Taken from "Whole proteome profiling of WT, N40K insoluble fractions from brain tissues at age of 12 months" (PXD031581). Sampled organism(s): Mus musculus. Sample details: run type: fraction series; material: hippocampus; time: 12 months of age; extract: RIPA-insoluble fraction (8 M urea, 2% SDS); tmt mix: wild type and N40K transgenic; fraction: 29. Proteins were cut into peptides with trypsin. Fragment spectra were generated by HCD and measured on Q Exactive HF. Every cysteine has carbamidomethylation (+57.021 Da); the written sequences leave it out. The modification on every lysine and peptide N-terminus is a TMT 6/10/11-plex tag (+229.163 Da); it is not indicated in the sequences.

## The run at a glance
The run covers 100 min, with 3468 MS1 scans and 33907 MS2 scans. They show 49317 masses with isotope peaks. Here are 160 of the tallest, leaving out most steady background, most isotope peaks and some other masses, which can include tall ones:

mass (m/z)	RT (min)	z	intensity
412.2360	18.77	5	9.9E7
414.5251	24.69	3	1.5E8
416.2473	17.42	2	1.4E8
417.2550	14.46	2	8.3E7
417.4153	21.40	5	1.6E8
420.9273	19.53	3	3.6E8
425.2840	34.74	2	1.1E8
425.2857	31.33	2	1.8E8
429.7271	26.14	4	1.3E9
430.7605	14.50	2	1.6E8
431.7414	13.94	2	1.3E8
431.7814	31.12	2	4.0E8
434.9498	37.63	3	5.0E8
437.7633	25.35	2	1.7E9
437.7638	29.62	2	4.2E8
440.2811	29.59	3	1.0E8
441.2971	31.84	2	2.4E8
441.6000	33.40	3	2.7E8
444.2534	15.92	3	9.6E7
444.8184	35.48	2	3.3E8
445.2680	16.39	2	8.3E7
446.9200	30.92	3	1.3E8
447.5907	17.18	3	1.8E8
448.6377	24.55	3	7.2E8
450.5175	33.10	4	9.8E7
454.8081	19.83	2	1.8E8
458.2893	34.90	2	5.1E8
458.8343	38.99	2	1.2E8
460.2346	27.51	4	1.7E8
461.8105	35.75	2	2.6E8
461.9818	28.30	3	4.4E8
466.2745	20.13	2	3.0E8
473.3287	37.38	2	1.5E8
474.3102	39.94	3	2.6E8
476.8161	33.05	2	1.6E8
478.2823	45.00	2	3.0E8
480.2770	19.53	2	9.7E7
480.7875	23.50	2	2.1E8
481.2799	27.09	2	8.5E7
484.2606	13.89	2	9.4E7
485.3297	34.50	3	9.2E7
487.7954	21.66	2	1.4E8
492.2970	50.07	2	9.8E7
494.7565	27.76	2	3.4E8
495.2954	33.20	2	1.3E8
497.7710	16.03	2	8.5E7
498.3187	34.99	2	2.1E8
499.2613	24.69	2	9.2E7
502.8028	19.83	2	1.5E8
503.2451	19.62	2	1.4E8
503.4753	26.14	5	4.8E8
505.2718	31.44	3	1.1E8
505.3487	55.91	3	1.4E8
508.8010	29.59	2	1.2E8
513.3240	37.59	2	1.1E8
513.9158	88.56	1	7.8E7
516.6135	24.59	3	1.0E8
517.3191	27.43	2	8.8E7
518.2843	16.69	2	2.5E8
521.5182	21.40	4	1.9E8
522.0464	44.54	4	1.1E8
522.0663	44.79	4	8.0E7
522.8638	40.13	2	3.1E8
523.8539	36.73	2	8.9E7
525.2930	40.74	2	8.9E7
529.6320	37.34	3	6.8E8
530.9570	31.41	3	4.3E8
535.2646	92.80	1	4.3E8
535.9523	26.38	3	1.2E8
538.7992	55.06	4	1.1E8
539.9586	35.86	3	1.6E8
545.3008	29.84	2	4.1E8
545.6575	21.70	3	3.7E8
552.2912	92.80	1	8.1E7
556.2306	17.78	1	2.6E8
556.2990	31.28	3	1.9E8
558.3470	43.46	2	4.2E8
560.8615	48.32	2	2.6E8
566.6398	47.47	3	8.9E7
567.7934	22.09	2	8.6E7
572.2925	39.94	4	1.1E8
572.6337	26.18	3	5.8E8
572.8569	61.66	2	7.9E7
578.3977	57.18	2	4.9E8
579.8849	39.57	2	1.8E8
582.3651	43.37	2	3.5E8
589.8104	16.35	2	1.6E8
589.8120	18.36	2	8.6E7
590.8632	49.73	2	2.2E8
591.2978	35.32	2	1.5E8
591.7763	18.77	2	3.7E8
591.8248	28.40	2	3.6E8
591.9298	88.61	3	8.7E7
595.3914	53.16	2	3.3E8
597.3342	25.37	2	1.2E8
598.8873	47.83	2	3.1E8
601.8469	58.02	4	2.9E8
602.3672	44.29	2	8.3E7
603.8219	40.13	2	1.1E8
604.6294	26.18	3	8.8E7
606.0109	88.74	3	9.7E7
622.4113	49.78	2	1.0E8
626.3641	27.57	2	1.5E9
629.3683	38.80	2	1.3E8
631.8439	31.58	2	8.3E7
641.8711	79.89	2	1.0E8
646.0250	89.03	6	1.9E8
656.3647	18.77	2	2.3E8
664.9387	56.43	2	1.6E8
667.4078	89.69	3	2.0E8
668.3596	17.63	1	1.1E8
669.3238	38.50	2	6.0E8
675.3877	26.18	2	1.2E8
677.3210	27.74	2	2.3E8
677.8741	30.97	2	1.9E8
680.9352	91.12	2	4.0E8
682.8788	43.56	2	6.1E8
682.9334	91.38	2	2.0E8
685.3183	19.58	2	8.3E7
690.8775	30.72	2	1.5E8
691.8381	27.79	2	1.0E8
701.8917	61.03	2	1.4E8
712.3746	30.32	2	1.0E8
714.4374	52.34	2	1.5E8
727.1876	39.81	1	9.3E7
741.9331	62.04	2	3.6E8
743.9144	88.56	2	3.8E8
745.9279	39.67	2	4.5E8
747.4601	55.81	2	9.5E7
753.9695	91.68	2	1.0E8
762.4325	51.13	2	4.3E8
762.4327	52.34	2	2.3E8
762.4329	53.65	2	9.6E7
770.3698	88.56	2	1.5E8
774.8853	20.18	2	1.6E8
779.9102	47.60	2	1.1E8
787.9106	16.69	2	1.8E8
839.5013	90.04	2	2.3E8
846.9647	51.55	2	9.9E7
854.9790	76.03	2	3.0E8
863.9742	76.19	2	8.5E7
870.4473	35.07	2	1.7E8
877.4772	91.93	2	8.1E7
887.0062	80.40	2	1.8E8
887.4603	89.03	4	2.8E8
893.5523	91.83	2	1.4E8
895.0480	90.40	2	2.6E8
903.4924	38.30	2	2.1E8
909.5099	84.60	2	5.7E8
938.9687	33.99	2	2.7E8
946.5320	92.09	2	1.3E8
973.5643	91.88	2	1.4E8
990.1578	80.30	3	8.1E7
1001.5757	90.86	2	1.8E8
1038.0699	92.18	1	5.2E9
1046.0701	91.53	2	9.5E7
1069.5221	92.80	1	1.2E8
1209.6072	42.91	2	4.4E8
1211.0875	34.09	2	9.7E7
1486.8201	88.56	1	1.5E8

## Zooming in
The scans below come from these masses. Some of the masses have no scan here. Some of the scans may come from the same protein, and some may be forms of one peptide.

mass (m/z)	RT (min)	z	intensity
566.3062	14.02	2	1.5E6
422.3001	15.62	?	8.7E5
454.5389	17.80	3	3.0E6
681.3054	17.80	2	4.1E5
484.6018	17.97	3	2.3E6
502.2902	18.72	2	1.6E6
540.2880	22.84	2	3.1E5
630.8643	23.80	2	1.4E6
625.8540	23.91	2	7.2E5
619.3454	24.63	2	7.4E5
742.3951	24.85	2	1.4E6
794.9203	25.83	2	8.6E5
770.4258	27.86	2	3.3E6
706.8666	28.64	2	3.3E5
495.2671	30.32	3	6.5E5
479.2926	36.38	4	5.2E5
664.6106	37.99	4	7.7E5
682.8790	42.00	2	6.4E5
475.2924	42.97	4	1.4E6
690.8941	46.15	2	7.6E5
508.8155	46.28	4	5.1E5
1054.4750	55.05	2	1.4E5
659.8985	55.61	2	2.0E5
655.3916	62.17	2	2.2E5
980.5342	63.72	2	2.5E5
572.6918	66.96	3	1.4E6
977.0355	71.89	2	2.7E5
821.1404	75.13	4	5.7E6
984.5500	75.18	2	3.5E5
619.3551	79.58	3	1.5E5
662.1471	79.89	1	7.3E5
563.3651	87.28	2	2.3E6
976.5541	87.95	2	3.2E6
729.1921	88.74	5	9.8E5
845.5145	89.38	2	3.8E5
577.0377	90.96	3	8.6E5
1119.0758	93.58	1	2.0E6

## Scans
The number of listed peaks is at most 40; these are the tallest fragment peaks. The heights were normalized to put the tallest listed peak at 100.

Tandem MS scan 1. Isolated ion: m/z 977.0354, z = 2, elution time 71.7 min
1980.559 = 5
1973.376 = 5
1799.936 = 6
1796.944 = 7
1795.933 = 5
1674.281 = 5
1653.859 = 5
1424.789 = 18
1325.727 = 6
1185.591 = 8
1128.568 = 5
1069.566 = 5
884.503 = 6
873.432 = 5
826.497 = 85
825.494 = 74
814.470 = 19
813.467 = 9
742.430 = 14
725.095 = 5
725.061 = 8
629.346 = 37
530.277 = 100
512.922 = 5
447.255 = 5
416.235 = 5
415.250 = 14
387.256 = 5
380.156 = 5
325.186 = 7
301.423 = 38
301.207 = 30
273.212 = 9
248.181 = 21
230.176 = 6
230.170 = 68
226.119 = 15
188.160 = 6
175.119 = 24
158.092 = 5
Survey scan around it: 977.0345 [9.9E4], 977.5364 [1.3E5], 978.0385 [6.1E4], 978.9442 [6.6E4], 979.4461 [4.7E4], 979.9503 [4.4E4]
First choice: ANDVIAAEDGPQVLVGR
Assignment confidence: 99%
From: Membrane-associated phosphatidylinositol transfer protein 3 (Pitpnm3, Q3UHE1)
Assignments: y1 175.119, y8 825.494, y10 1069.566, b1 301.207, b2 415.250, b3 530.277, b4 629.346, b5 742.430, b6 813.467, b7 884.503, b9 1128.568, b10 1185.591, y1-NH3 158.092, a1 273.212, a2 387.256, internal PQ 226.119, internal PQV 325.186, whole tag 230.170

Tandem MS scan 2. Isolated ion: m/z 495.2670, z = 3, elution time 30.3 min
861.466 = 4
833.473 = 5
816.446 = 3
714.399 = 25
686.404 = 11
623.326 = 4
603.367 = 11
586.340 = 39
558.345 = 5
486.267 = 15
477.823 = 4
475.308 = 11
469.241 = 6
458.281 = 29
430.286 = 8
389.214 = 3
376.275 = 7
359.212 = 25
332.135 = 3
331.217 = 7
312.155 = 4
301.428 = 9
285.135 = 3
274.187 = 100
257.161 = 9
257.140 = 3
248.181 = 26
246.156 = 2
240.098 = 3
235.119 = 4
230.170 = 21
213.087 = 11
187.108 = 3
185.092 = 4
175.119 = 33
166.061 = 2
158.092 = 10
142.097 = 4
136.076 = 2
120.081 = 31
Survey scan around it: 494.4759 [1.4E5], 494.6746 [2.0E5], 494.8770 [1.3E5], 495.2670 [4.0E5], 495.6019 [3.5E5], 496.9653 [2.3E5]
First choice: EVQQFHPDVR
Assignment confidence: 99%
From: Germinal-center associated nuclear protein (Mcm3ap, Q9WUU9)
Assignments: y1 175.119, y2 274.187, y3 389.214, y4 486.267, y5 623.326, b1 359.212, b2 458.281, b3 586.340, b4 714.399, b5 861.466, y1-NH3 158.092, y2-NH3 257.161, y4-NH3 469.241, a1 331.217, a2 430.286, a3 558.345, a4 686.404, a5 833.473, internal PD-CO 185.092, internal PD 213.087, internal HP 235.119, internal FH-CO 257.140, internal FH 285.135, internal PDV 312.155, immonium F 120.081, whole tag 230.170

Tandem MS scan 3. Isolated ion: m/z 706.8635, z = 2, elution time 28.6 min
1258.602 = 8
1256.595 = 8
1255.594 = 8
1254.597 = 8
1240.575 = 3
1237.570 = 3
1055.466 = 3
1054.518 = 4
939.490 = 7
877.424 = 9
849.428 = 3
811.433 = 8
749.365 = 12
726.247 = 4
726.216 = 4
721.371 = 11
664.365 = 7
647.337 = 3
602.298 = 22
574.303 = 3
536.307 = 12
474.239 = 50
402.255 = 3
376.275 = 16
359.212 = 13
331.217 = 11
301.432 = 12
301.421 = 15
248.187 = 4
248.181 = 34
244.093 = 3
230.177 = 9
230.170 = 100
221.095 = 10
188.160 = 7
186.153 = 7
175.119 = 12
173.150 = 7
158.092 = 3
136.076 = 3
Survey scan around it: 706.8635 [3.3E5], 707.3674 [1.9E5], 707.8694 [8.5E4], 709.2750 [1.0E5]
First choice: EDQFQCK
Assignment confidence: 99%
From: Low-density lipoprotein receptor-related protein 1B (Lrp1b, Q9JI18)
Assignments: y1 376.275, y2 536.307, y3 664.365, y4 811.433, y5 939.490, y6 1054.518, b1 359.212, b2 474.239, b3 602.298, b4 749.365, b5 877.424, y3-NH3 647.337, a1 331.217, a3 574.303, a4 721.371, a5 849.428, whole tag 230.170

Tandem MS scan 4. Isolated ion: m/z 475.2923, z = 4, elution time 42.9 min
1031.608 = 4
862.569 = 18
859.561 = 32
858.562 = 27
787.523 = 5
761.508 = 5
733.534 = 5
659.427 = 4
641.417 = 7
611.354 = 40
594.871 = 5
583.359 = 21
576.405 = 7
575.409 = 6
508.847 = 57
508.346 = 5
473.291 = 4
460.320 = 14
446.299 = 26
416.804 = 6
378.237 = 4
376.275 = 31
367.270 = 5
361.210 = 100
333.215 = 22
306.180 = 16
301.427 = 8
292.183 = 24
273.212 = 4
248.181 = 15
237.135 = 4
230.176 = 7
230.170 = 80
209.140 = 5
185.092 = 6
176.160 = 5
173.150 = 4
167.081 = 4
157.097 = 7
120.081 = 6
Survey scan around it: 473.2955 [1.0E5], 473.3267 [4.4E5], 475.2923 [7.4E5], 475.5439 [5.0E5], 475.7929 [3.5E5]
First choice: MLHVGDPSVKK
Assignment confidence: 99%
From: Plakophilin-2 (Pkp2, Q9CQ73)
Assignments: y1 376.275, y2 733.534, y2 2+ 367.270, y3 2+ 416.804, y4 2+ 460.320, y5 2+ 508.847, y7 2+ 594.871, b1 361.210, b3 611.354, b3 2+ 306.180, a1 333.215, a2 446.299, a3 583.359, internal VG 157.097, internal PS-H2O 167.081, internal PS 185.092, internal HV-CO 209.140, internal HV 237.135, internal PSVK 641.417, whole tag 230.170

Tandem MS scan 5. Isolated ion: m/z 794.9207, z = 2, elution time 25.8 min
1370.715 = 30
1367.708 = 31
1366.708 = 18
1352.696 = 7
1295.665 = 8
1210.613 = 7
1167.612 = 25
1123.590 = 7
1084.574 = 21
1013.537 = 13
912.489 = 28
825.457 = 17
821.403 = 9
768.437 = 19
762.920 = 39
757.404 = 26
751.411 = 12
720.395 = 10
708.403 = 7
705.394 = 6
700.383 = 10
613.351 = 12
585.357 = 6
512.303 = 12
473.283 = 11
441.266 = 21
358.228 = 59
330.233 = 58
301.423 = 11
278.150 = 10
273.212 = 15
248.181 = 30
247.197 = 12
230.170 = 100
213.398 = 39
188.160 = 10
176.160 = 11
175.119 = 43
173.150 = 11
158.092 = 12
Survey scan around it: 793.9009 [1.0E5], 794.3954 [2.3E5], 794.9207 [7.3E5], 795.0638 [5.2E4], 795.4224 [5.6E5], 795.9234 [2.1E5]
First choice: QM[+15.9949]ATSGPPTAGGLR
Assignment confidence: 99%
From: Small VCP/p97-interacting protein (Svip, Q3UZP4)
Assignments: y1 175.119, y5 473.283, y8 768.437, y9 825.457, y10 912.489, y11 1013.537, y12 1084.574, b1 358.228, b6 821.403, y1-NH3 158.092, y8-NH3 751.411, y13-CH4SO 1167.612, b2-CH4SO 441.266, b3-CH4SO 512.303, b4-CH4SO 613.351, b5-CH4SO 700.383, b6-CH4SO 757.404, b10-CH4SO 1123.590, a1 330.233, precursor-CH4SO 2+ 762.920, whole tag 230.170

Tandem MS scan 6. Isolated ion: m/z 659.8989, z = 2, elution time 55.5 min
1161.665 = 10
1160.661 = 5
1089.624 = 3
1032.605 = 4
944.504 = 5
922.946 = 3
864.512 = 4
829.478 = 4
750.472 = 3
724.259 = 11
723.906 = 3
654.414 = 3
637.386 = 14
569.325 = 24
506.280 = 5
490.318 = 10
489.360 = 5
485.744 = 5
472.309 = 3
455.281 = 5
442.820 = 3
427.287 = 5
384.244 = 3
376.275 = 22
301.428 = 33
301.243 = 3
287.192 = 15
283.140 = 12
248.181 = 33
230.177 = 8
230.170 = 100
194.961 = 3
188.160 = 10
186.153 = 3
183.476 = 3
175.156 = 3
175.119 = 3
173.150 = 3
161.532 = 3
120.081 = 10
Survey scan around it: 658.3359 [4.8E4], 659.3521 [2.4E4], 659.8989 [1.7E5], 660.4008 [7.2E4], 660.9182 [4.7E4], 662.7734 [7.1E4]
First choice: GPANIFNK
Assignment confidence: 99%
From: LINE-1 retrotransposable element ORF1 protein (O08905)
Assignments: y1 376.275, y2 490.318, y3 637.386, y4 750.472, y5 864.512, y7 1032.605, b1 287.192, b2 384.244, b3 455.281, b4 569.325, b6 829.478, y2-H2O 472.309, a3 427.287, internal PAN 283.140, immonium F 120.081, whole tag 230.170

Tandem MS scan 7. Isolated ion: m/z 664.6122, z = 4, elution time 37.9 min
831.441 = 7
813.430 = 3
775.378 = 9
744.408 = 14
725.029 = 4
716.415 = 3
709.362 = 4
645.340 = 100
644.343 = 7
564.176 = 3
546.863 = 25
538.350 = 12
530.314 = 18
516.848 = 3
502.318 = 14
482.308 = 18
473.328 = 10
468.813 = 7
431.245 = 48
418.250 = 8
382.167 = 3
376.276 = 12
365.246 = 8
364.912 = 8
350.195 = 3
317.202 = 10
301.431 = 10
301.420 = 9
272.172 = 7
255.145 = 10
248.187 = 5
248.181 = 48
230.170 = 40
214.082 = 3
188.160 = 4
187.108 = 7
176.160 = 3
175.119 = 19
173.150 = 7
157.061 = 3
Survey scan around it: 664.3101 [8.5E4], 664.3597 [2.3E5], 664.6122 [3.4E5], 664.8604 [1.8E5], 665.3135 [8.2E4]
First choice: SNVDVSSGVEDEDPKRPLPR as its M+1 isotope
Assignment confidence: 99%
From: Membrane-associated phosphatidylinositol transfer protein 3 (Pitpnm3, Q3UHE1)
Assignments: y1 175.119, y2 272.172, y4 482.308, y7 2+ 546.863, y7 3+ 364.912, b1 317.202, b2 431.245, b3 530.314, b4 645.340, b5 744.408, b6 831.441, y2-NH3 255.145, y7-NH3 2+ 538.350, b6-H2O 813.430, a3 502.318, a5 716.415, internal VS 187.108, whole tag 230.170, y7 3+ M+1 365.246

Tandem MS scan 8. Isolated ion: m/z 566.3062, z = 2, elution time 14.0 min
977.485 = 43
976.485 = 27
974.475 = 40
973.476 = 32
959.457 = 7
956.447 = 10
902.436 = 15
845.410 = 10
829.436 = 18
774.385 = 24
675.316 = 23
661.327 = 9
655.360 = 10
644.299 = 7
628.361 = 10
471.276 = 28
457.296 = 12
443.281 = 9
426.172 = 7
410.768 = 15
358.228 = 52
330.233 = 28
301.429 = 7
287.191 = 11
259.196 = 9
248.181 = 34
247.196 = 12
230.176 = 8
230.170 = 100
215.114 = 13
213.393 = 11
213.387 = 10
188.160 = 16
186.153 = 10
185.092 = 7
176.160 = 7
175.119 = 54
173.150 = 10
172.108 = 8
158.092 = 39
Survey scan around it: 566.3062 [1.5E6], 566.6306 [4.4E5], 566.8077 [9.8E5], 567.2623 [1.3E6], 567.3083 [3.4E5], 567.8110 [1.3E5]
First choice: GPSPSSQSR
Assignment confidence: 90%
From: Frmpd3 (Frmpd3, A0A3G0YW97)
Assignments: y1 175.119, y6 661.327, y8 845.410, b1 287.191, b3 471.276, b5 655.360, y1-NH3 158.092, y6-NH3 644.299, a1 259.196, a3 443.281, whole tag 230.170

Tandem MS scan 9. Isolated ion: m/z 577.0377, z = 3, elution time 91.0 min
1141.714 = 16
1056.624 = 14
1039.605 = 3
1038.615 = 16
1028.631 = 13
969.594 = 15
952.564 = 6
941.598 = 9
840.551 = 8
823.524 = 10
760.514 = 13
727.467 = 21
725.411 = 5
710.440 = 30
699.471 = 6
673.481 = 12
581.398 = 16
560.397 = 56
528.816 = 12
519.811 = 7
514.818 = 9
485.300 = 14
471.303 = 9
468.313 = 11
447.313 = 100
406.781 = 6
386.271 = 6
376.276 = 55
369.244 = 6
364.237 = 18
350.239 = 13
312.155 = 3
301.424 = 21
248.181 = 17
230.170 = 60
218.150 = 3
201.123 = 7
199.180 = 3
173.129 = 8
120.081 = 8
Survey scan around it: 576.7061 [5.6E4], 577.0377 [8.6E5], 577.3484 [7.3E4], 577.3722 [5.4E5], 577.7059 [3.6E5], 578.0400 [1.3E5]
First choice: RVLELESLLAK
Assignment confidence: 99%
From: Hamartin (Tsc1, Q9EP53)
Assignments: y1 376.276, y2 447.313, y3 560.397, y4 673.481, y5 760.514, b1 386.271, b4 727.467, b4 2+ 364.237, b5 840.551, b6 969.594, b6 2+ 485.300, b7 1056.624, b7 2+ 528.816, b2-NH3 468.313, b3-NH3 581.398, b4-NH3 710.440, b5-NH3 823.524, b6-NH3 952.564, b7-H2O 1038.615, b7-NH3 1039.605, b7-H2O 2+ 519.811, a4 699.471, a6 941.598, a7 1028.631, internal SL-CO 173.129, internal SL 201.123, whole tag 230.170

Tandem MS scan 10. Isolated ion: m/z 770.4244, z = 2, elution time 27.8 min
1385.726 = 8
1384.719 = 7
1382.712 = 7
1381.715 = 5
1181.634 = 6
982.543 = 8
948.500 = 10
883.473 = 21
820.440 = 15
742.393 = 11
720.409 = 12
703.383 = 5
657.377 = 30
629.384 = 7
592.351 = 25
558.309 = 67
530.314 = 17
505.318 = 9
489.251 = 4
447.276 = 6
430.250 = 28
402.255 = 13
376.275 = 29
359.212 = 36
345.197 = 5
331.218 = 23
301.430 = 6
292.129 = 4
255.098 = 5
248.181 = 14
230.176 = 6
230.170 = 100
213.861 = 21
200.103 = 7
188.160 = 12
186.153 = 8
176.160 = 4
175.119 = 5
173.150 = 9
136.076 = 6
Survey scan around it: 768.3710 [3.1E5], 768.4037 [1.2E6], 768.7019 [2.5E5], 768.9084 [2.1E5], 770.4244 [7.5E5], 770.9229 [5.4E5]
First choice: EAQVYQSEK
Assignment confidence: 99%
From: Centrosomal protein of 170 kDa (Cep170, Q6A065)
Assignments: y1 376.275, y2 505.318, y3 592.351, y4 720.409, y5 883.473, y6 982.543, y8 1181.634, b1 359.212, b2 430.250, b3 558.309, b4 657.377, b5 820.440, b6 948.500, y4-NH3 703.383, a1 331.218, a2 402.255, a3 530.314, a4 629.384, internal AQ 200.103, internal YQ 292.129, immonium Y 136.076, whole tag 230.170

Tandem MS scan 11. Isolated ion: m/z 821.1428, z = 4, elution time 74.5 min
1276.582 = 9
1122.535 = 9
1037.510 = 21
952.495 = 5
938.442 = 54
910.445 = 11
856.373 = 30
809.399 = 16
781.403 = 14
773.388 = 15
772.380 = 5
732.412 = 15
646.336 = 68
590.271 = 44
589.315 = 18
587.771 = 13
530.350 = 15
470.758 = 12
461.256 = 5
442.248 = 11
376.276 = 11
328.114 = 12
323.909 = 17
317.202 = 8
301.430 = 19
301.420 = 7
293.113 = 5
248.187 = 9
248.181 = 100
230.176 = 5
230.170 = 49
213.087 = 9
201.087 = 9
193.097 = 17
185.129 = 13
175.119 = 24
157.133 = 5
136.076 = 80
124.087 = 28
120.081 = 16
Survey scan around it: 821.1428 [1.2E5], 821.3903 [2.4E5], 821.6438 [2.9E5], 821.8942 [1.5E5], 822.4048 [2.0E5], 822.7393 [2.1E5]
First choice: SSGQGYEVIPDDFDAASLDHEPCASRAR as its M+2 isotope
Assignment confidence: 90%
From: Frmpd3 (Frmpd3, A0A3G0YW97)
Assignments: y1 175.119, b1 317.202, b3 461.256, b4 589.315, b5 646.336, b6 809.399, b7 938.442, b8 1037.510, a6 781.403, a7 910.445, internal PDD 328.114, immonium F 120.081, immonium Y 136.076, whole tag 230.170

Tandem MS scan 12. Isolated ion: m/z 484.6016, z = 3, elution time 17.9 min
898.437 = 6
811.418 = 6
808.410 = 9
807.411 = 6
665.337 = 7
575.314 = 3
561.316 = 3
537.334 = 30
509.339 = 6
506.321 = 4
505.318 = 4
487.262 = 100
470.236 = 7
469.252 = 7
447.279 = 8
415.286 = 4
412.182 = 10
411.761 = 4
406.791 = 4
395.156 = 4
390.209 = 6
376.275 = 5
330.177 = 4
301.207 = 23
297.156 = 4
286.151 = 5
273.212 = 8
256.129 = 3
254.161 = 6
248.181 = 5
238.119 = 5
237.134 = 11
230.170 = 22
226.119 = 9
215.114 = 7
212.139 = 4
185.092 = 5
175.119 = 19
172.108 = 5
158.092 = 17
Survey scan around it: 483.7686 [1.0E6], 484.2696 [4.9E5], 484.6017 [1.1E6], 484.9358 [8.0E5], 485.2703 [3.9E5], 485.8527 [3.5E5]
First choice: APRPQADPSAGR
Assignment confidence: 99%
From: Wolframin (Wfs1, P56695)
Assignments: y1 175.119, y4 390.209, y5 487.262, y9 898.437, b1 301.207, b9 2+ 575.314, y1-NH3 158.092, y2-NH3 215.114, y3-NH3 286.151, y5-H2O 469.252, y5-NH3 470.236, b3-NH3 537.334, a1 273.212, internal PS 185.092, internal PQ 226.119, internal PSA-H2O 238.119, internal PR 254.161, internal PSA 256.129, internal PQA 297.156, internal PQAD 412.182, internal PRPQAD 665.337, whole tag 230.170

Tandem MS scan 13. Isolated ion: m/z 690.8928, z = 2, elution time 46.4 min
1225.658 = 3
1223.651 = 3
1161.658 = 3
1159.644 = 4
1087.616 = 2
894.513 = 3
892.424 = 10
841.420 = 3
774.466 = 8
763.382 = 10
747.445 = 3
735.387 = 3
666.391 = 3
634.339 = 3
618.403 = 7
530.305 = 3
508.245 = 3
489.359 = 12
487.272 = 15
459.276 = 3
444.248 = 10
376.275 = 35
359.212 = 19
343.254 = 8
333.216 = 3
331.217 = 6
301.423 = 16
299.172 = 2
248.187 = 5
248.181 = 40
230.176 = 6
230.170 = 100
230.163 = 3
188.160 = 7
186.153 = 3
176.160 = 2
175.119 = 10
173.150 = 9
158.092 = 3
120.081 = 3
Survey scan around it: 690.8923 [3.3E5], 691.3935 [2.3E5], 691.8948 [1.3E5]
First choice: EQFEELK
Assignment confidence: 99%
From: Rabenosyn-5 (Rbsn, Q80Y56)
Assignments: y1 376.275, y2 489.359, y3 618.403, y4 747.445, y5 894.513, b1 359.212, b2 487.272, b3 634.339, b4 763.382, b5 892.424, a1 331.217, a2 459.276, a4 735.387, immonium F 120.081, whole tag 230.170

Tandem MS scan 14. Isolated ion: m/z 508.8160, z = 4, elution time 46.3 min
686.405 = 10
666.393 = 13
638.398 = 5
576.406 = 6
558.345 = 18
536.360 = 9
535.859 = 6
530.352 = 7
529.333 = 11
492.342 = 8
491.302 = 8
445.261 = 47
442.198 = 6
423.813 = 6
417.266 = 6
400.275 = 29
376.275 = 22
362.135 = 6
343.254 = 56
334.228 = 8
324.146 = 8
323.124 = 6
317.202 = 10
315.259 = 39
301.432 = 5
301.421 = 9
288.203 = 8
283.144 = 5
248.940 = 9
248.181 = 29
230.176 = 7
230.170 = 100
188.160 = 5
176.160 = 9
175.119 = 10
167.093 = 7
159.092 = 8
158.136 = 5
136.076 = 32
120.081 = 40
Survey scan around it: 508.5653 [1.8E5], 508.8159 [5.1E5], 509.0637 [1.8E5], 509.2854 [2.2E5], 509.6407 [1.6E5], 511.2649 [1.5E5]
First choice: SQLQQFSHIKK as its M+1 isotope
Assignment confidence: 99%
From: Zinc finger CCCH domain-containing protein 4 (Zc3h4, Q6ZPZ3)
Assignments: y1 376.275, y3 2+ 423.813, y4 2+ 492.342, y5 2+ 535.859, b1 317.202, b2 445.261, b3 558.345, b4 686.405, a2 417.266, a3 530.352, immonium F 120.081, whole tag 230.170, y5 2+ M+1 536.360

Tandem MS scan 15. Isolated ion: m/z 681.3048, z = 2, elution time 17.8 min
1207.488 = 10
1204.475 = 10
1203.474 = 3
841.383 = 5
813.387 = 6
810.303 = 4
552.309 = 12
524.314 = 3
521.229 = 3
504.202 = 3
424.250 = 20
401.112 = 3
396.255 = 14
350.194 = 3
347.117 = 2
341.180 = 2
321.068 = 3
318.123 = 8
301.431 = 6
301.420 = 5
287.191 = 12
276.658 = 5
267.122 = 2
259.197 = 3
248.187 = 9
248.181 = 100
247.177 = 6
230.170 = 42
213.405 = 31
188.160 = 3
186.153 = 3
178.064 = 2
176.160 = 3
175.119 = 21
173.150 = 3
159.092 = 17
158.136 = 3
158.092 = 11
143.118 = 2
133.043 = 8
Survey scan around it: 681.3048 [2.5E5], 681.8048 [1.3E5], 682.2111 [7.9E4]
First choice: GHQECWCR
Assignment confidence: 99%
From: Geranylgeranyl transferase type-2 subunit alpha (Rabggta, Q9JHK4)
Assignments: y1 175.119, y3 521.229, y5 810.303, b1 287.191, b2 424.250, b3 552.309, b4 2+ 341.180, b5 841.383, y1-NH3 158.092, y2-NH3 318.123, y3-NH3 504.202, a1 259.197, a2 396.255, a3 524.314, a5 813.387, immonium C(cam) 133.043, immonium W 159.092, whole tag 230.170

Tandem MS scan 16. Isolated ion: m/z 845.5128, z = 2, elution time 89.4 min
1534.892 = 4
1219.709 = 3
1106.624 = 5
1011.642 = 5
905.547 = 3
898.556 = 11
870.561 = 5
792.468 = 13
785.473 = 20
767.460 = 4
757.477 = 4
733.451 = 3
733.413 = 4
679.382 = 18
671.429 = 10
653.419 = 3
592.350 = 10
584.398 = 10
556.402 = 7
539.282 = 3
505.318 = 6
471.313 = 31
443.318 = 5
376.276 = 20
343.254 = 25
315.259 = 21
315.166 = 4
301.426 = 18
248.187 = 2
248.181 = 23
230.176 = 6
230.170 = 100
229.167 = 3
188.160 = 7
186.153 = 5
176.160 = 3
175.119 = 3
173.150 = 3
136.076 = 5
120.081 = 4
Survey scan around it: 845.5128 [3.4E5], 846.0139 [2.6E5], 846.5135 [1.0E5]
First choice: IQLSNILSSEK
Assignment confidence: 99%
From: Centrosomal protein of 120 kDa (Cep120, Q7TSG1)
Assignments: y1 376.276, y2 505.318, y3 592.350, y4 679.382, y5 792.468, y6 905.547, y8 1106.624, y9 1219.709, b1 343.254, b2 471.313, b3 584.398, b4 671.429, b5 785.473, b6 898.556, b7 1011.642, b4-H2O 653.419, b5-H2O 767.460, a1 315.259, a2 443.318, a3 556.402, a5 757.477, a6 870.561, internal LSN 315.166, whole tag 230.170

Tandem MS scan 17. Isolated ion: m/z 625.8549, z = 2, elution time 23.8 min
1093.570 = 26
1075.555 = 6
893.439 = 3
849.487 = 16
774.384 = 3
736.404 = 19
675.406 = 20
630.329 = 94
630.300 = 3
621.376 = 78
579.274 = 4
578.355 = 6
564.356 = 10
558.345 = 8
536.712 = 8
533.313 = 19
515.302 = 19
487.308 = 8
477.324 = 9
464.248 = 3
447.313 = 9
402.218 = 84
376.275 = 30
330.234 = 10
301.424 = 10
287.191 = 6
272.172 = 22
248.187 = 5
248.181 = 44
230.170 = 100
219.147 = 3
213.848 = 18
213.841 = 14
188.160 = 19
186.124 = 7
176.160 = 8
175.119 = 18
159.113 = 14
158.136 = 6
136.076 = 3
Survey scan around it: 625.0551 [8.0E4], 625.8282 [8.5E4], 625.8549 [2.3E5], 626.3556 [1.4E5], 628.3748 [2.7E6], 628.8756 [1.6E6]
First choice: GDLDGSTK
Assignment confidence: 99%
From: Fibulin-2 (Fbln2, P37889)
Assignments: y1 376.275, y2 477.324, y3 564.356, y4 621.376, y5 736.404, y6 849.487, b1 287.191, b2 402.218, b3 515.302, b4 630.329, b6 774.384, a3 487.308, whole tag 230.170

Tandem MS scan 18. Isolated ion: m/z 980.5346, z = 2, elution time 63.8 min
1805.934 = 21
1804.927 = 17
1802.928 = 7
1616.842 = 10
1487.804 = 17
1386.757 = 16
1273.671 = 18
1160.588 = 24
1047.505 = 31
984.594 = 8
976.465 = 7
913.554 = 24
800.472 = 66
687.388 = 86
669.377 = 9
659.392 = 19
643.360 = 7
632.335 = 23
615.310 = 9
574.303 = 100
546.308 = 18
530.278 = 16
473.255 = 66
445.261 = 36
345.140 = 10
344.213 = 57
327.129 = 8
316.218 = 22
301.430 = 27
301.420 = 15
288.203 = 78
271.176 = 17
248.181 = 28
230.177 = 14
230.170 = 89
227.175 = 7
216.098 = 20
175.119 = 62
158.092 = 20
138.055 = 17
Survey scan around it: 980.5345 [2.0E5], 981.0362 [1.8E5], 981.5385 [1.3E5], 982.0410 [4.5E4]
First choice: NETIILANTENTELR
Assignment confidence: 99%
From: Twinfilin-1 (Twf1, Q91YR1)
Assignments: y1 175.119, y2 288.203, y5 632.335, y8 976.465, y9 1047.505, y10 1160.588, y11 1273.671, y12 1386.757, y13 1487.804, y14 1616.842, b1 344.213, b2 473.255, b3 574.303, b4 687.388, b5 800.472, b6 913.554, b7 984.594, y1-NH3 158.092, y2-NH3 271.176, y5-NH3 615.310, b4-H2O 669.377, a1 316.218, a2 445.261, a3 546.308, a4 659.392, internal NT 216.098, internal II 227.175, internal NTE-H2O 327.129, internal NTE 345.140, whole tag 230.170

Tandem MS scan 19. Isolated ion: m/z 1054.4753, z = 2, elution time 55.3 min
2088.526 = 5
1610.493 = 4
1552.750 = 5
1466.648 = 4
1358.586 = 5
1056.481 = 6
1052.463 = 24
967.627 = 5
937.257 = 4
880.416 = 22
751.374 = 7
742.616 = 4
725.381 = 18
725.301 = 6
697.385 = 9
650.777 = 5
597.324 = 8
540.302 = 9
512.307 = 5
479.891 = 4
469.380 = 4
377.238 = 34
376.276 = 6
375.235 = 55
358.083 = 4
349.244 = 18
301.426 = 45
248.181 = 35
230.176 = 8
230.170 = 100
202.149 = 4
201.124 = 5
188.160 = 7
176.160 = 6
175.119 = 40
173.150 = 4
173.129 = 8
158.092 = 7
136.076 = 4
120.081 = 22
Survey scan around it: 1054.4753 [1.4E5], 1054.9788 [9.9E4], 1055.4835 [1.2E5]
First choice: FYGQSEDGDEFNDSIR
Assignment confidence: 99%
From: Dedicator of cytokinesis protein 5 (Dock5, B2RY04)
Assignments: y1 175.119, y3 375.235, y6 751.374, y7 880.416, y9 1052.463, b1 377.238, b2 540.302, b3 597.324, b4 725.381, b7 1056.481, y1-NH3 158.092, a1 349.244, a2 512.307, a4 697.385, internal SI-CO 173.129, internal SI 201.124, immonium F 120.081, immonium Y 136.076, whole tag 230.170

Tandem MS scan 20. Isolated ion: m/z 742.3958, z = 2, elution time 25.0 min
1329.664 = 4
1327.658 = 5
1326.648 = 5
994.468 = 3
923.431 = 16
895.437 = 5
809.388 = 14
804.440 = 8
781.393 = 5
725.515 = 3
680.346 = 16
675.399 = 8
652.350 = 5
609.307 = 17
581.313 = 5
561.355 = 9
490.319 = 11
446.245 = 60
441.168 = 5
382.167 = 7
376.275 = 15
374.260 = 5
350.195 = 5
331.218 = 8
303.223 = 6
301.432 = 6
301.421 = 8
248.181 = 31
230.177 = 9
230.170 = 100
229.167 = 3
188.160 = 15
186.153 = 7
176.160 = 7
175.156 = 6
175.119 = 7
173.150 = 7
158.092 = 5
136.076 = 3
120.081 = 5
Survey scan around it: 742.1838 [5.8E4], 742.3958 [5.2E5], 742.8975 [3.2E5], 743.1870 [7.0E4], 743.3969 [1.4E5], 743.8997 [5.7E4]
First choice: TDYAENANK
Assignment confidence: 99%
From: Tomoregulin-2 (Tmeff2, Q9QYM9)
Assignments: y1 376.275, y2 490.319, y3 561.355, y4 675.399, y5 804.440, b1 331.218, b2 446.245, b3 609.307, b4 680.346, b5 809.388, b6 923.431, b7 994.468, a1 303.223, a3 581.313, a4 652.350, a5 781.393, a6 895.437, immonium Y 136.076, whole tag 230.170

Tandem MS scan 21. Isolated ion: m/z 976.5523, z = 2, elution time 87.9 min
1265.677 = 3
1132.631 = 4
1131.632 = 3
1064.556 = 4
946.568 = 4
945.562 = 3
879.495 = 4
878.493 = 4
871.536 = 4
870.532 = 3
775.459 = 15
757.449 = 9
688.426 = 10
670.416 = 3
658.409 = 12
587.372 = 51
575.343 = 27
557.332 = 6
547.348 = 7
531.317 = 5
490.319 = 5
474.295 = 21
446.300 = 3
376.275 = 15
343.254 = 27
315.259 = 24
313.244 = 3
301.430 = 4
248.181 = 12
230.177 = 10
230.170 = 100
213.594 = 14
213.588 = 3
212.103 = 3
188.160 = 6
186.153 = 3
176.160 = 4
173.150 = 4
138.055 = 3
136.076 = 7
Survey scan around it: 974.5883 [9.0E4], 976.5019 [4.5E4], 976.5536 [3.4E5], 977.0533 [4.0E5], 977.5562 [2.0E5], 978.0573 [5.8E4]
First choice: IMTISIGEGYAPNK
Assignment confidence: 99%
From: Plakophilin-2 (Pkp2, Q9CQ73)
Assignments: y1 376.275, y2 490.319, y3 587.372, y4 658.409, y6 878.493, y8 1064.556, b1 343.254, b2 474.295, b3 575.343, b4 688.426, b5 775.459, b7 945.562, b9 1131.632, b3-H2O 557.332, b4-H2O 670.416, b5-H2O 757.449, b6-H2O 870.532, a1 315.259, a2 446.300, a3 547.348, internal PN 212.103, immonium Y 136.076, whole tag 230.170, y6 M+1 879.495, b9 M+1 1132.631

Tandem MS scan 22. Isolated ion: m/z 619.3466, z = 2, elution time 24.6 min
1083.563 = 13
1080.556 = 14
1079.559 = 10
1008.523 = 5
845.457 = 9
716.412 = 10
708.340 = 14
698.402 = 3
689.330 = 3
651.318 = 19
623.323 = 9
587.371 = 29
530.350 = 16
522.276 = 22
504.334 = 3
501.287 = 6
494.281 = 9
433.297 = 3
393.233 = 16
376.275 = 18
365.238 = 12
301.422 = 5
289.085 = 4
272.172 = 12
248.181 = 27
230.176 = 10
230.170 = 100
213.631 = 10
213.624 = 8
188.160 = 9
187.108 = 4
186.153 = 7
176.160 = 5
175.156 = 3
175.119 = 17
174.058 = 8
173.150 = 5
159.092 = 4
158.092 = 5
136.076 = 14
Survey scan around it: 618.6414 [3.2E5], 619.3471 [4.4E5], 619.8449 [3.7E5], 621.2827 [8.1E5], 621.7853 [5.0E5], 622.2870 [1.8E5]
First choice: YEEGPGK
Assignment confidence: 99%
From: Cytochrome c oxidase subunit 7C, mitochondrial (Cox7c, P17665)
Assignments: y1 376.275, y2 433.297, y3 530.350, y4 587.371, y5 716.412, y6 845.457, b1 393.233, b2 522.276, b3 651.318, b4 708.340, y5-H2O 698.402, a1 365.238, a2 494.281, a3 623.323, immonium Y 136.076, whole tag 230.170

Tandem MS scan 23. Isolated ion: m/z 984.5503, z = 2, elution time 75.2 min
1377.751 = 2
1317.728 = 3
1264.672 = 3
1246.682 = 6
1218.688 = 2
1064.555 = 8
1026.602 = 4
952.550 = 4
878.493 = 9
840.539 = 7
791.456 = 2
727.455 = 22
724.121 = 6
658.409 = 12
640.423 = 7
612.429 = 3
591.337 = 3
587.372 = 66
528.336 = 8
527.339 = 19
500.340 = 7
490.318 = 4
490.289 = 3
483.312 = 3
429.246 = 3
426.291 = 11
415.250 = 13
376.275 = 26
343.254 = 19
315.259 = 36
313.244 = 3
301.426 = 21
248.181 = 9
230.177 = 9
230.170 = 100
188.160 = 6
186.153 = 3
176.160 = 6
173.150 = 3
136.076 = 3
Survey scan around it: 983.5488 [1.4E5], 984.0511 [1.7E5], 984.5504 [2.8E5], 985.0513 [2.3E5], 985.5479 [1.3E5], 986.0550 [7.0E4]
Against scan 21, this peptide measures about 16.00 Da heavier. Shared peaks include that scan's b1, y1, y2, y3, y4, y6 and y8. Shifted by that mass: that scan's b2 to 490.289, b3 to 591.337, b5 to 791.456.
First choice: IM[+15.9949]TISIGEGYAPNK
Assignment confidence: 99%
From: Plakophilin-2 (Pkp2, Q9CQ73)
Assignments: y1 376.275, y2 490.318, y3 587.372, y4 658.409, y6 878.493, y8 1064.555, y10 1264.672, y11 1377.751, b1 343.254, b2 490.289, b3 591.337, b5 791.456, b2-CH4SO 426.291, b3-CH4SO 527.339, b4-CH4SO 640.423, b5-CH4SO 727.455, b6-CH4SO 840.539, b8-CH4SO 1026.602, b10-CH4SO 1246.682, b11-CH4SO 1317.728, a1 315.259, precursor-CH4SO 2+ 952.550, immonium Y 136.076, whole tag 230.170

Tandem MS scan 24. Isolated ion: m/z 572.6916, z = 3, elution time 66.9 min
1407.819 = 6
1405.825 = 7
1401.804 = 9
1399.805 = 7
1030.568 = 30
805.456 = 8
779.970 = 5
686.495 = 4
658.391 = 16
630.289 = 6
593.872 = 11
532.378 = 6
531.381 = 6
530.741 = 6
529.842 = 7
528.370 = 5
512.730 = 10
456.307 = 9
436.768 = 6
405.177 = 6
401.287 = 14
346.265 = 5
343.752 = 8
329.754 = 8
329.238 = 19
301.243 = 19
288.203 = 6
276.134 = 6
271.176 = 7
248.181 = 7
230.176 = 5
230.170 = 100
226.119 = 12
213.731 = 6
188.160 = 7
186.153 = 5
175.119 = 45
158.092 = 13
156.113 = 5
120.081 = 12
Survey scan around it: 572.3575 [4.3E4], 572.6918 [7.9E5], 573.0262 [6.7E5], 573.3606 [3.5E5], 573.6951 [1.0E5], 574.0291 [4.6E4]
First choice: VKPQFQEILR
Assignment confidence: 99%
From: RAB11-binding protein RELCH (Relch, Q148V7)
Assignments: y1 175.119, y2 288.203, y3 401.287, y5 658.391, y6 805.456, y8 1030.568, b1 329.238, b2 686.495, b2 2+ 343.752, b4 2+ 456.307, b5 2+ 529.842, b6 2+ 593.872, y1-NH3 158.092, y2-NH3 271.176, a1 301.243, internal PQ 226.119, internal QF 276.134, internal FQE 405.177, internal PQFQE 630.289, immonium F 120.081, whole tag 230.170

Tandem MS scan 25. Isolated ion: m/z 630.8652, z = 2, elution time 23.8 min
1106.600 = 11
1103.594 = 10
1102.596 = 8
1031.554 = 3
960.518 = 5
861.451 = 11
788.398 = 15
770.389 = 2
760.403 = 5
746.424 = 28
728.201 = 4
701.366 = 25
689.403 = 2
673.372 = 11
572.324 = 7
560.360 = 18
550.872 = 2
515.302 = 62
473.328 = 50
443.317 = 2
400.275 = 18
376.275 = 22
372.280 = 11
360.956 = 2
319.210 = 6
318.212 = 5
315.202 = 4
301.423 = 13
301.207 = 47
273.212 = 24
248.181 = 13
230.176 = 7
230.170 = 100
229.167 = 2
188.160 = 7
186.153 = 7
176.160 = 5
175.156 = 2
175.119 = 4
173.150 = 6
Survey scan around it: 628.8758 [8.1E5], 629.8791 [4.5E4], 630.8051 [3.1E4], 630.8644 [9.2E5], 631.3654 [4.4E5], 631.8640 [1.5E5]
First choice: AVN[+0.9840]GESPK
Assignment confidence: 99%
From: Centrosomal protein of 170 kDa (Cep170, Q6A065)
Assignments: y1 376.275, y2 473.328, y3 560.360, y4 689.403, y5 746.424, y6 861.451, y7 960.518, b1 301.207, b2 400.275, b3 515.302, b4 572.324, b5 701.366, b6 788.398, b6-H2O 770.389, a1 273.212, a2 372.280, a5 673.372, a6 760.403, whole tag 230.170

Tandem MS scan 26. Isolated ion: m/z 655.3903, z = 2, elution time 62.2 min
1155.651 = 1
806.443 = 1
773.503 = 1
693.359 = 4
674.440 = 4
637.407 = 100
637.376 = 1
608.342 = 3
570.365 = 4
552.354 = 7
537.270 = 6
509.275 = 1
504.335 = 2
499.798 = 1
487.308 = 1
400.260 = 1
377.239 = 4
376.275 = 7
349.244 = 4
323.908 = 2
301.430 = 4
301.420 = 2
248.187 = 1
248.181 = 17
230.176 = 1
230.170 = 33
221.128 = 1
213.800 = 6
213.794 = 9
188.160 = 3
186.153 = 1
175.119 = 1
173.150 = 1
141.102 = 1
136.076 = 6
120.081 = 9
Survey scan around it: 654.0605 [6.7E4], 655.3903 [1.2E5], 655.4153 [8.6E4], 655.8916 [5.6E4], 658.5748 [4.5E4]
First choice: FCVGLQK
Assignment confidence: 99%
From: Creatine kinase M-type (Ckm, P07310)
Assignments: y1 376.275, y2 504.335, y4 674.440, y5 773.503, b1 377.239, b2 537.270, b4 693.359, b5 806.443, y2-NH3 487.308, a1 349.244, a2 509.275, a3 608.342, immonium F 120.081, whole tag 230.170

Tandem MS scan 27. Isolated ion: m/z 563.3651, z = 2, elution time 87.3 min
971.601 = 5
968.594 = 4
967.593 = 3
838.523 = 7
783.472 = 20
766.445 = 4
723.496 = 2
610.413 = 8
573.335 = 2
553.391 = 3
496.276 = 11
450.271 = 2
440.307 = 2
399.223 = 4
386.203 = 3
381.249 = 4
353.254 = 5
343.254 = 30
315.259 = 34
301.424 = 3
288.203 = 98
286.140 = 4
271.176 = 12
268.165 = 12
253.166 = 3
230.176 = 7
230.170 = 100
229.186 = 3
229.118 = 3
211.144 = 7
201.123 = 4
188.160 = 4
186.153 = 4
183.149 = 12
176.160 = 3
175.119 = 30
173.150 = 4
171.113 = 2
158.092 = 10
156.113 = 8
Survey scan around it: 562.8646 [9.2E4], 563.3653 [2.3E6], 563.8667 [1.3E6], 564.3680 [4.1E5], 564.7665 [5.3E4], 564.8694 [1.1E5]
First choice: IPLGLDLR
Assignment confidence: 99%
From: SURP and G-patch domain-containing protein 2 (Sugp2, Q8CH09)
Assignments: y1 175.119, y2 288.203, y5 573.335, y7 783.472, b1 343.254, b2 440.307, b3 553.391, b4 610.413, b5 723.496, b6 838.523, y1-NH3 158.092, y2-NH3 271.176, y3-NH3 386.203, y7-NH3 766.445, a1 315.259, internal LG 171.113, internal PL-CO 183.149, internal LD-CO 201.123, internal PL 211.144, internal LD 229.118, internal PLG 268.165, internal GLD 286.140, internal PLGL 381.249, internal LGLD 399.223, internal PLGLD 496.276, whole tag 230.170

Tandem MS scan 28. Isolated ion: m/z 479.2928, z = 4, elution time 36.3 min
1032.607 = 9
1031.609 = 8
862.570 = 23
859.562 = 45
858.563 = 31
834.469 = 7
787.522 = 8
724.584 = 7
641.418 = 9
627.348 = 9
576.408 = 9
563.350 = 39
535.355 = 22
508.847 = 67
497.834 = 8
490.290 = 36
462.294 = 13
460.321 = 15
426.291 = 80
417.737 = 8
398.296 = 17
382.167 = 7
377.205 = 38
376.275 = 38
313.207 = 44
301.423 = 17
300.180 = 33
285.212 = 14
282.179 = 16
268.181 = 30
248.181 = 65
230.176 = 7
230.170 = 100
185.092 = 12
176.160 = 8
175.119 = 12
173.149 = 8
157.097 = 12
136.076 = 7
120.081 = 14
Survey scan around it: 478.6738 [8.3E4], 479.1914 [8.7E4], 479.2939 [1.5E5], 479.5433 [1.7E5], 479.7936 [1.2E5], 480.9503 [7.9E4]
Relative to scan 4, this peptide measures about 16.00 Da heavier. Shared peaks include that scan's y1, y4 2+ and y5 2+. Shifted by that mass: that scan's b1 to 377.205, b3 to 627.348.
First choice: M[+15.9949]LHVGDPSVKK
Assignment confidence: 99%
From: Plakophilin-2 (Pkp2, Q9CQ73)
Assignments: y1 376.275, y4 2+ 460.321, y5 2+ 508.847, b1 377.205, b2 490.290, b3 627.348, b2-CH4SO 426.291, b3-CH4SO 563.350, b6-CH4SO 834.469, a2 462.294, internal PSVK 641.418, whole tag 230.170

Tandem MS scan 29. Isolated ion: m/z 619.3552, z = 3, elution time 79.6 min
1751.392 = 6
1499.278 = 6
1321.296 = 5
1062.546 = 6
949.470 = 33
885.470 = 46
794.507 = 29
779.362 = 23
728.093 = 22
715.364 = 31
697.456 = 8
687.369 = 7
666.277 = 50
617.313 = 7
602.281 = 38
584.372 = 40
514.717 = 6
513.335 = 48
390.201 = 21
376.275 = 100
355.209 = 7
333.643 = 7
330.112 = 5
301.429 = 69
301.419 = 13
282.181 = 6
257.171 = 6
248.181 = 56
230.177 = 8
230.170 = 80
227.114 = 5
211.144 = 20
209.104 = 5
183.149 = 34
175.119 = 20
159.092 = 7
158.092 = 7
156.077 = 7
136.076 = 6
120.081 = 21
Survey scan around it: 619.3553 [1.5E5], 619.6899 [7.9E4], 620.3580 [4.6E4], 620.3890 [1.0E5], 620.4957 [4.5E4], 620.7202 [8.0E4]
First choice: CM[+15.9949]ELIGLPLAHK
Assignment confidence: 99%
From: Rabenosyn-5 (Rbsn, Q80Y56)
Assignments: y1 376.275, y2 513.335, y2 2+ 257.171, y3 584.372, y4 697.456, y5 794.507, b1 390.201, b3 666.277, b4 779.362, b6 949.470, b7 1062.546, b3-CH4SO 602.281, b4-CH4SO 715.364, b6-CH4SO 885.470, internal PLA 282.181, whole tag 230.170

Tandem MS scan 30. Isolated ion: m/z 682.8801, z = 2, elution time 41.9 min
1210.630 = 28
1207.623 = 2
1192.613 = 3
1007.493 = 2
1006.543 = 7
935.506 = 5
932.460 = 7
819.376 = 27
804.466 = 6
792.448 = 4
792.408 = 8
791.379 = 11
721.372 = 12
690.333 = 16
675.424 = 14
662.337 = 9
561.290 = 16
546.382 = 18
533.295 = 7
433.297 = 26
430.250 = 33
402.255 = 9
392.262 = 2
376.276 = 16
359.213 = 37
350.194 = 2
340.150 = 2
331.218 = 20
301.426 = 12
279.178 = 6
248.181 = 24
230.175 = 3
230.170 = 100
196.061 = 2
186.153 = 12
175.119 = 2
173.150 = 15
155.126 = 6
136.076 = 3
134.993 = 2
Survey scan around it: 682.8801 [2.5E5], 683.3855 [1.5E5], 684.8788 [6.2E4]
First choice: EAMEELGK
Assignment confidence: 99%
From: Delphilin (Grid2ip, Q0QWG9)
Assignments: y1 376.276, y2 433.297, y3 546.382, y4 675.424, y5 804.466, y6 935.506, y7 1006.543, b1 359.213, b2 430.250, b3 561.290, b4 690.333, b5 819.376, b6 932.460, a1 331.218, a2 402.255, a3 533.295, a4 662.337, a5 791.379, whole tag 230.170

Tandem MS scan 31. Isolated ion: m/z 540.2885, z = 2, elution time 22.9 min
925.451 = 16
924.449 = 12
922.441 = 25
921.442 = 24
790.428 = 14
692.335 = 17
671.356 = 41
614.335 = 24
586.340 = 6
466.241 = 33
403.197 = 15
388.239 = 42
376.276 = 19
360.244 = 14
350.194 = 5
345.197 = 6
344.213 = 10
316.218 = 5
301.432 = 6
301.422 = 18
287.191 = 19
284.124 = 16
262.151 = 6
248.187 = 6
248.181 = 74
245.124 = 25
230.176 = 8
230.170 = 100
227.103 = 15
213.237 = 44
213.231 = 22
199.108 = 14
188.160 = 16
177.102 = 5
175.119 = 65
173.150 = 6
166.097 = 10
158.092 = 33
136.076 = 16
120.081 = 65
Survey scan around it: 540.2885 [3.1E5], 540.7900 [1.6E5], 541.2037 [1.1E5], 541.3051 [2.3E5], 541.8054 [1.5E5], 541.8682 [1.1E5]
First choice: GTPEGFSR
Assignment confidence: 99%
From: Tuberin (Tsc2, Q61037)
Assignments: y1 175.119, y2 262.151, y4 466.241, y6 692.335, b1 287.191, b2 388.239, b4 614.335, b5 671.356, y1-NH3 158.092, y2-NH3 245.124, a2 360.244, a4 586.340, internal TP 199.108, internal PE 227.103, internal PEG 284.124, immonium F 120.081, whole tag 230.170

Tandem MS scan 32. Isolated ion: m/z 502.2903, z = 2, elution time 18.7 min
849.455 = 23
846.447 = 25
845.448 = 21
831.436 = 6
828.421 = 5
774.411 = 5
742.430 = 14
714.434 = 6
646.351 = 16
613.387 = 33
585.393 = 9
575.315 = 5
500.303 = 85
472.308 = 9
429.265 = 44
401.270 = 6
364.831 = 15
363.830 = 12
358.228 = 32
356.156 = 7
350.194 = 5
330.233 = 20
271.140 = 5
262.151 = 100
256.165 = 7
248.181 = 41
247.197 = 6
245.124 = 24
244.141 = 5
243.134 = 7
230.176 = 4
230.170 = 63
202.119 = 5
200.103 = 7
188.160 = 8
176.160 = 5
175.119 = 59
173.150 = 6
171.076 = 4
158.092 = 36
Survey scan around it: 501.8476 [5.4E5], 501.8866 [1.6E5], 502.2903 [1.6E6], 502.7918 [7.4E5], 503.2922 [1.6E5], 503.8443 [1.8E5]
First choice: QAALESR
Assignment confidence: 99%
From: Rabenosyn-5 (Rbsn, Q80Y56)
Assignments: y1 175.119, y2 262.151, y5 575.315, y6 646.351, b1 358.228, b2 429.265, b3 500.303, b4 613.387, b5 742.430, y1-NH3 158.092, y2-H2O 244.141, y2-NH3 245.124, a1 330.233, a2 401.270, a3 472.308, a4 585.393, a5 714.434, internal LE 243.134, internal AAL 256.165, whole tag 230.170

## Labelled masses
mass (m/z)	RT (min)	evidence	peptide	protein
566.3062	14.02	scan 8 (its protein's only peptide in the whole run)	GPSPSSQSR	Frmpd3 (rests on one peptide)
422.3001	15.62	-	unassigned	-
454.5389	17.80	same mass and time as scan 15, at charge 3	GHQECWCR	Rabggta
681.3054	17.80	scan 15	GHQECWCR	Rabggta
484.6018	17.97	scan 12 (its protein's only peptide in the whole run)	APRPQADPSAGR	Wfs1 (rests on one peptide)
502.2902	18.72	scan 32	QAALESR	Rbsn
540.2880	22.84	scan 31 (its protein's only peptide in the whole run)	GTPEGFSR	Tsc2 (rests on one peptide)
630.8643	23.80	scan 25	AVN[+0.9840]GESPK	Cep170
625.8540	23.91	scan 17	GDLDGSTK	Fbln2
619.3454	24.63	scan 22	YEEGPGK	Cox7c
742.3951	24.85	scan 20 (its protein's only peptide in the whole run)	TDYAENANK	Tmeff2 (rests on one peptide)
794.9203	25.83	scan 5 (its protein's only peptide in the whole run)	QM[+15.9949]ATSGPPTAGGLR	Svip (rests on one peptide)
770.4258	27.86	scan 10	EAQVYQSEK	Cep170
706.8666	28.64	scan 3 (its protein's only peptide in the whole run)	EDQFQCK	Lrp1b (rests on one peptide)
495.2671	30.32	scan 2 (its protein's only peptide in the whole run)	EVQQFHPDVR	Mcm3ap (rests on one peptide)
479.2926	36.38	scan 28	M[+15.9949]LHVGDPSVKK	Pkp2
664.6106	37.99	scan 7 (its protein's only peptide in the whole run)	SNVDVSSGVEDEDPKRPLPR as its M+1 isotope	Pitpnm3 (rests on one peptide)
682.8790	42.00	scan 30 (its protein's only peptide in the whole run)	EAMEELGK	Grid2ip (rests on one peptide)
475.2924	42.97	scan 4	MLHVGDPSVKK	Pkp2
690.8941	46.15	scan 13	EQFEELK	Rbsn
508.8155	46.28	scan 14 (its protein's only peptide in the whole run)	SQLQQFSHIKK as its M+1 isotope	Zc3h4 (rests on one peptide)
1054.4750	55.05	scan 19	FYGQSEDGDEFNDSIR	Dock5
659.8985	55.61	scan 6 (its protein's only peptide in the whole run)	GPANIFNK	LINE-1 retrotransposable element ORF1 protein (O08905) (rests on one peptide)
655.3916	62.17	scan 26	FCVGLQK	Ckm
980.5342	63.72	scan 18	NETIILANTENTELR	Twf1
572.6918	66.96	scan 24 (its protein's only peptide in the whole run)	VKPQFQEILR	Relch (rests on one peptide)
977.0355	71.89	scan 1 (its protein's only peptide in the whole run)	ANDVIAAEDGPQVLVGR	Pitpnm3 (rests on one peptide)
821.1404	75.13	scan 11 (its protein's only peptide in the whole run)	SSGQGYEVIPDDFDAASLDHEPCASRAR as its M+2 isotope	Frmpd3 (rests on one peptide)
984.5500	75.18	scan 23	IM[+15.9949]TISIGEGYAPNK	Pkp2
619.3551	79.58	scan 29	CM[+15.9949]ELIGLPLAHK	Rbsn
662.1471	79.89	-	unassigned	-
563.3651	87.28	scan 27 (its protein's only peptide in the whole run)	IPLGLDLR	Sugp2 (rests on one peptide)
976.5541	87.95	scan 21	IMTISIGEGYAPNK	Pkp2
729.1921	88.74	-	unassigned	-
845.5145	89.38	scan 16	IQLSNILSSEK	Cep120
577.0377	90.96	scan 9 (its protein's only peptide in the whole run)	RVLELESLLAK	Tsc1 (rests on one peptide)
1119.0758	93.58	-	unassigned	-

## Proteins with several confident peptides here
- Scans 1 and 7: 2 peptides of Membrane-associated phosphatidylinositol transfer protein 3 (Pitpnm3, Q3UHE1). These scans cover residues 321-340 and 638-654 of its 974 residues.
- Scans 4, 21, 23 and 28: 2 peptides of Plakophilin-2 (Pkp2, Q9CQ73). These scans cover residues 651-661 and 736-749 of its 795 residues.
- Scans 8 and 11: 2 peptides of Frmpd3 (Frmpd3, A0A3G0YW97). These scans cover residues 571-598 and 1161-1169 of its 1777 residues.
- Scans 10 and 25: 2 peptides of Centrosomal protein of 170 kDa (Cep170, Q6A065). These scans cover residues 676-684 and 697-704 of its 1588 residues.
- Scans 13, 29 and 32: 3 peptides of Rabenosyn-5 (Rbsn, Q80Y56). These scans cover residues 189-200, 379-385 and 401-407 of its 783 residues.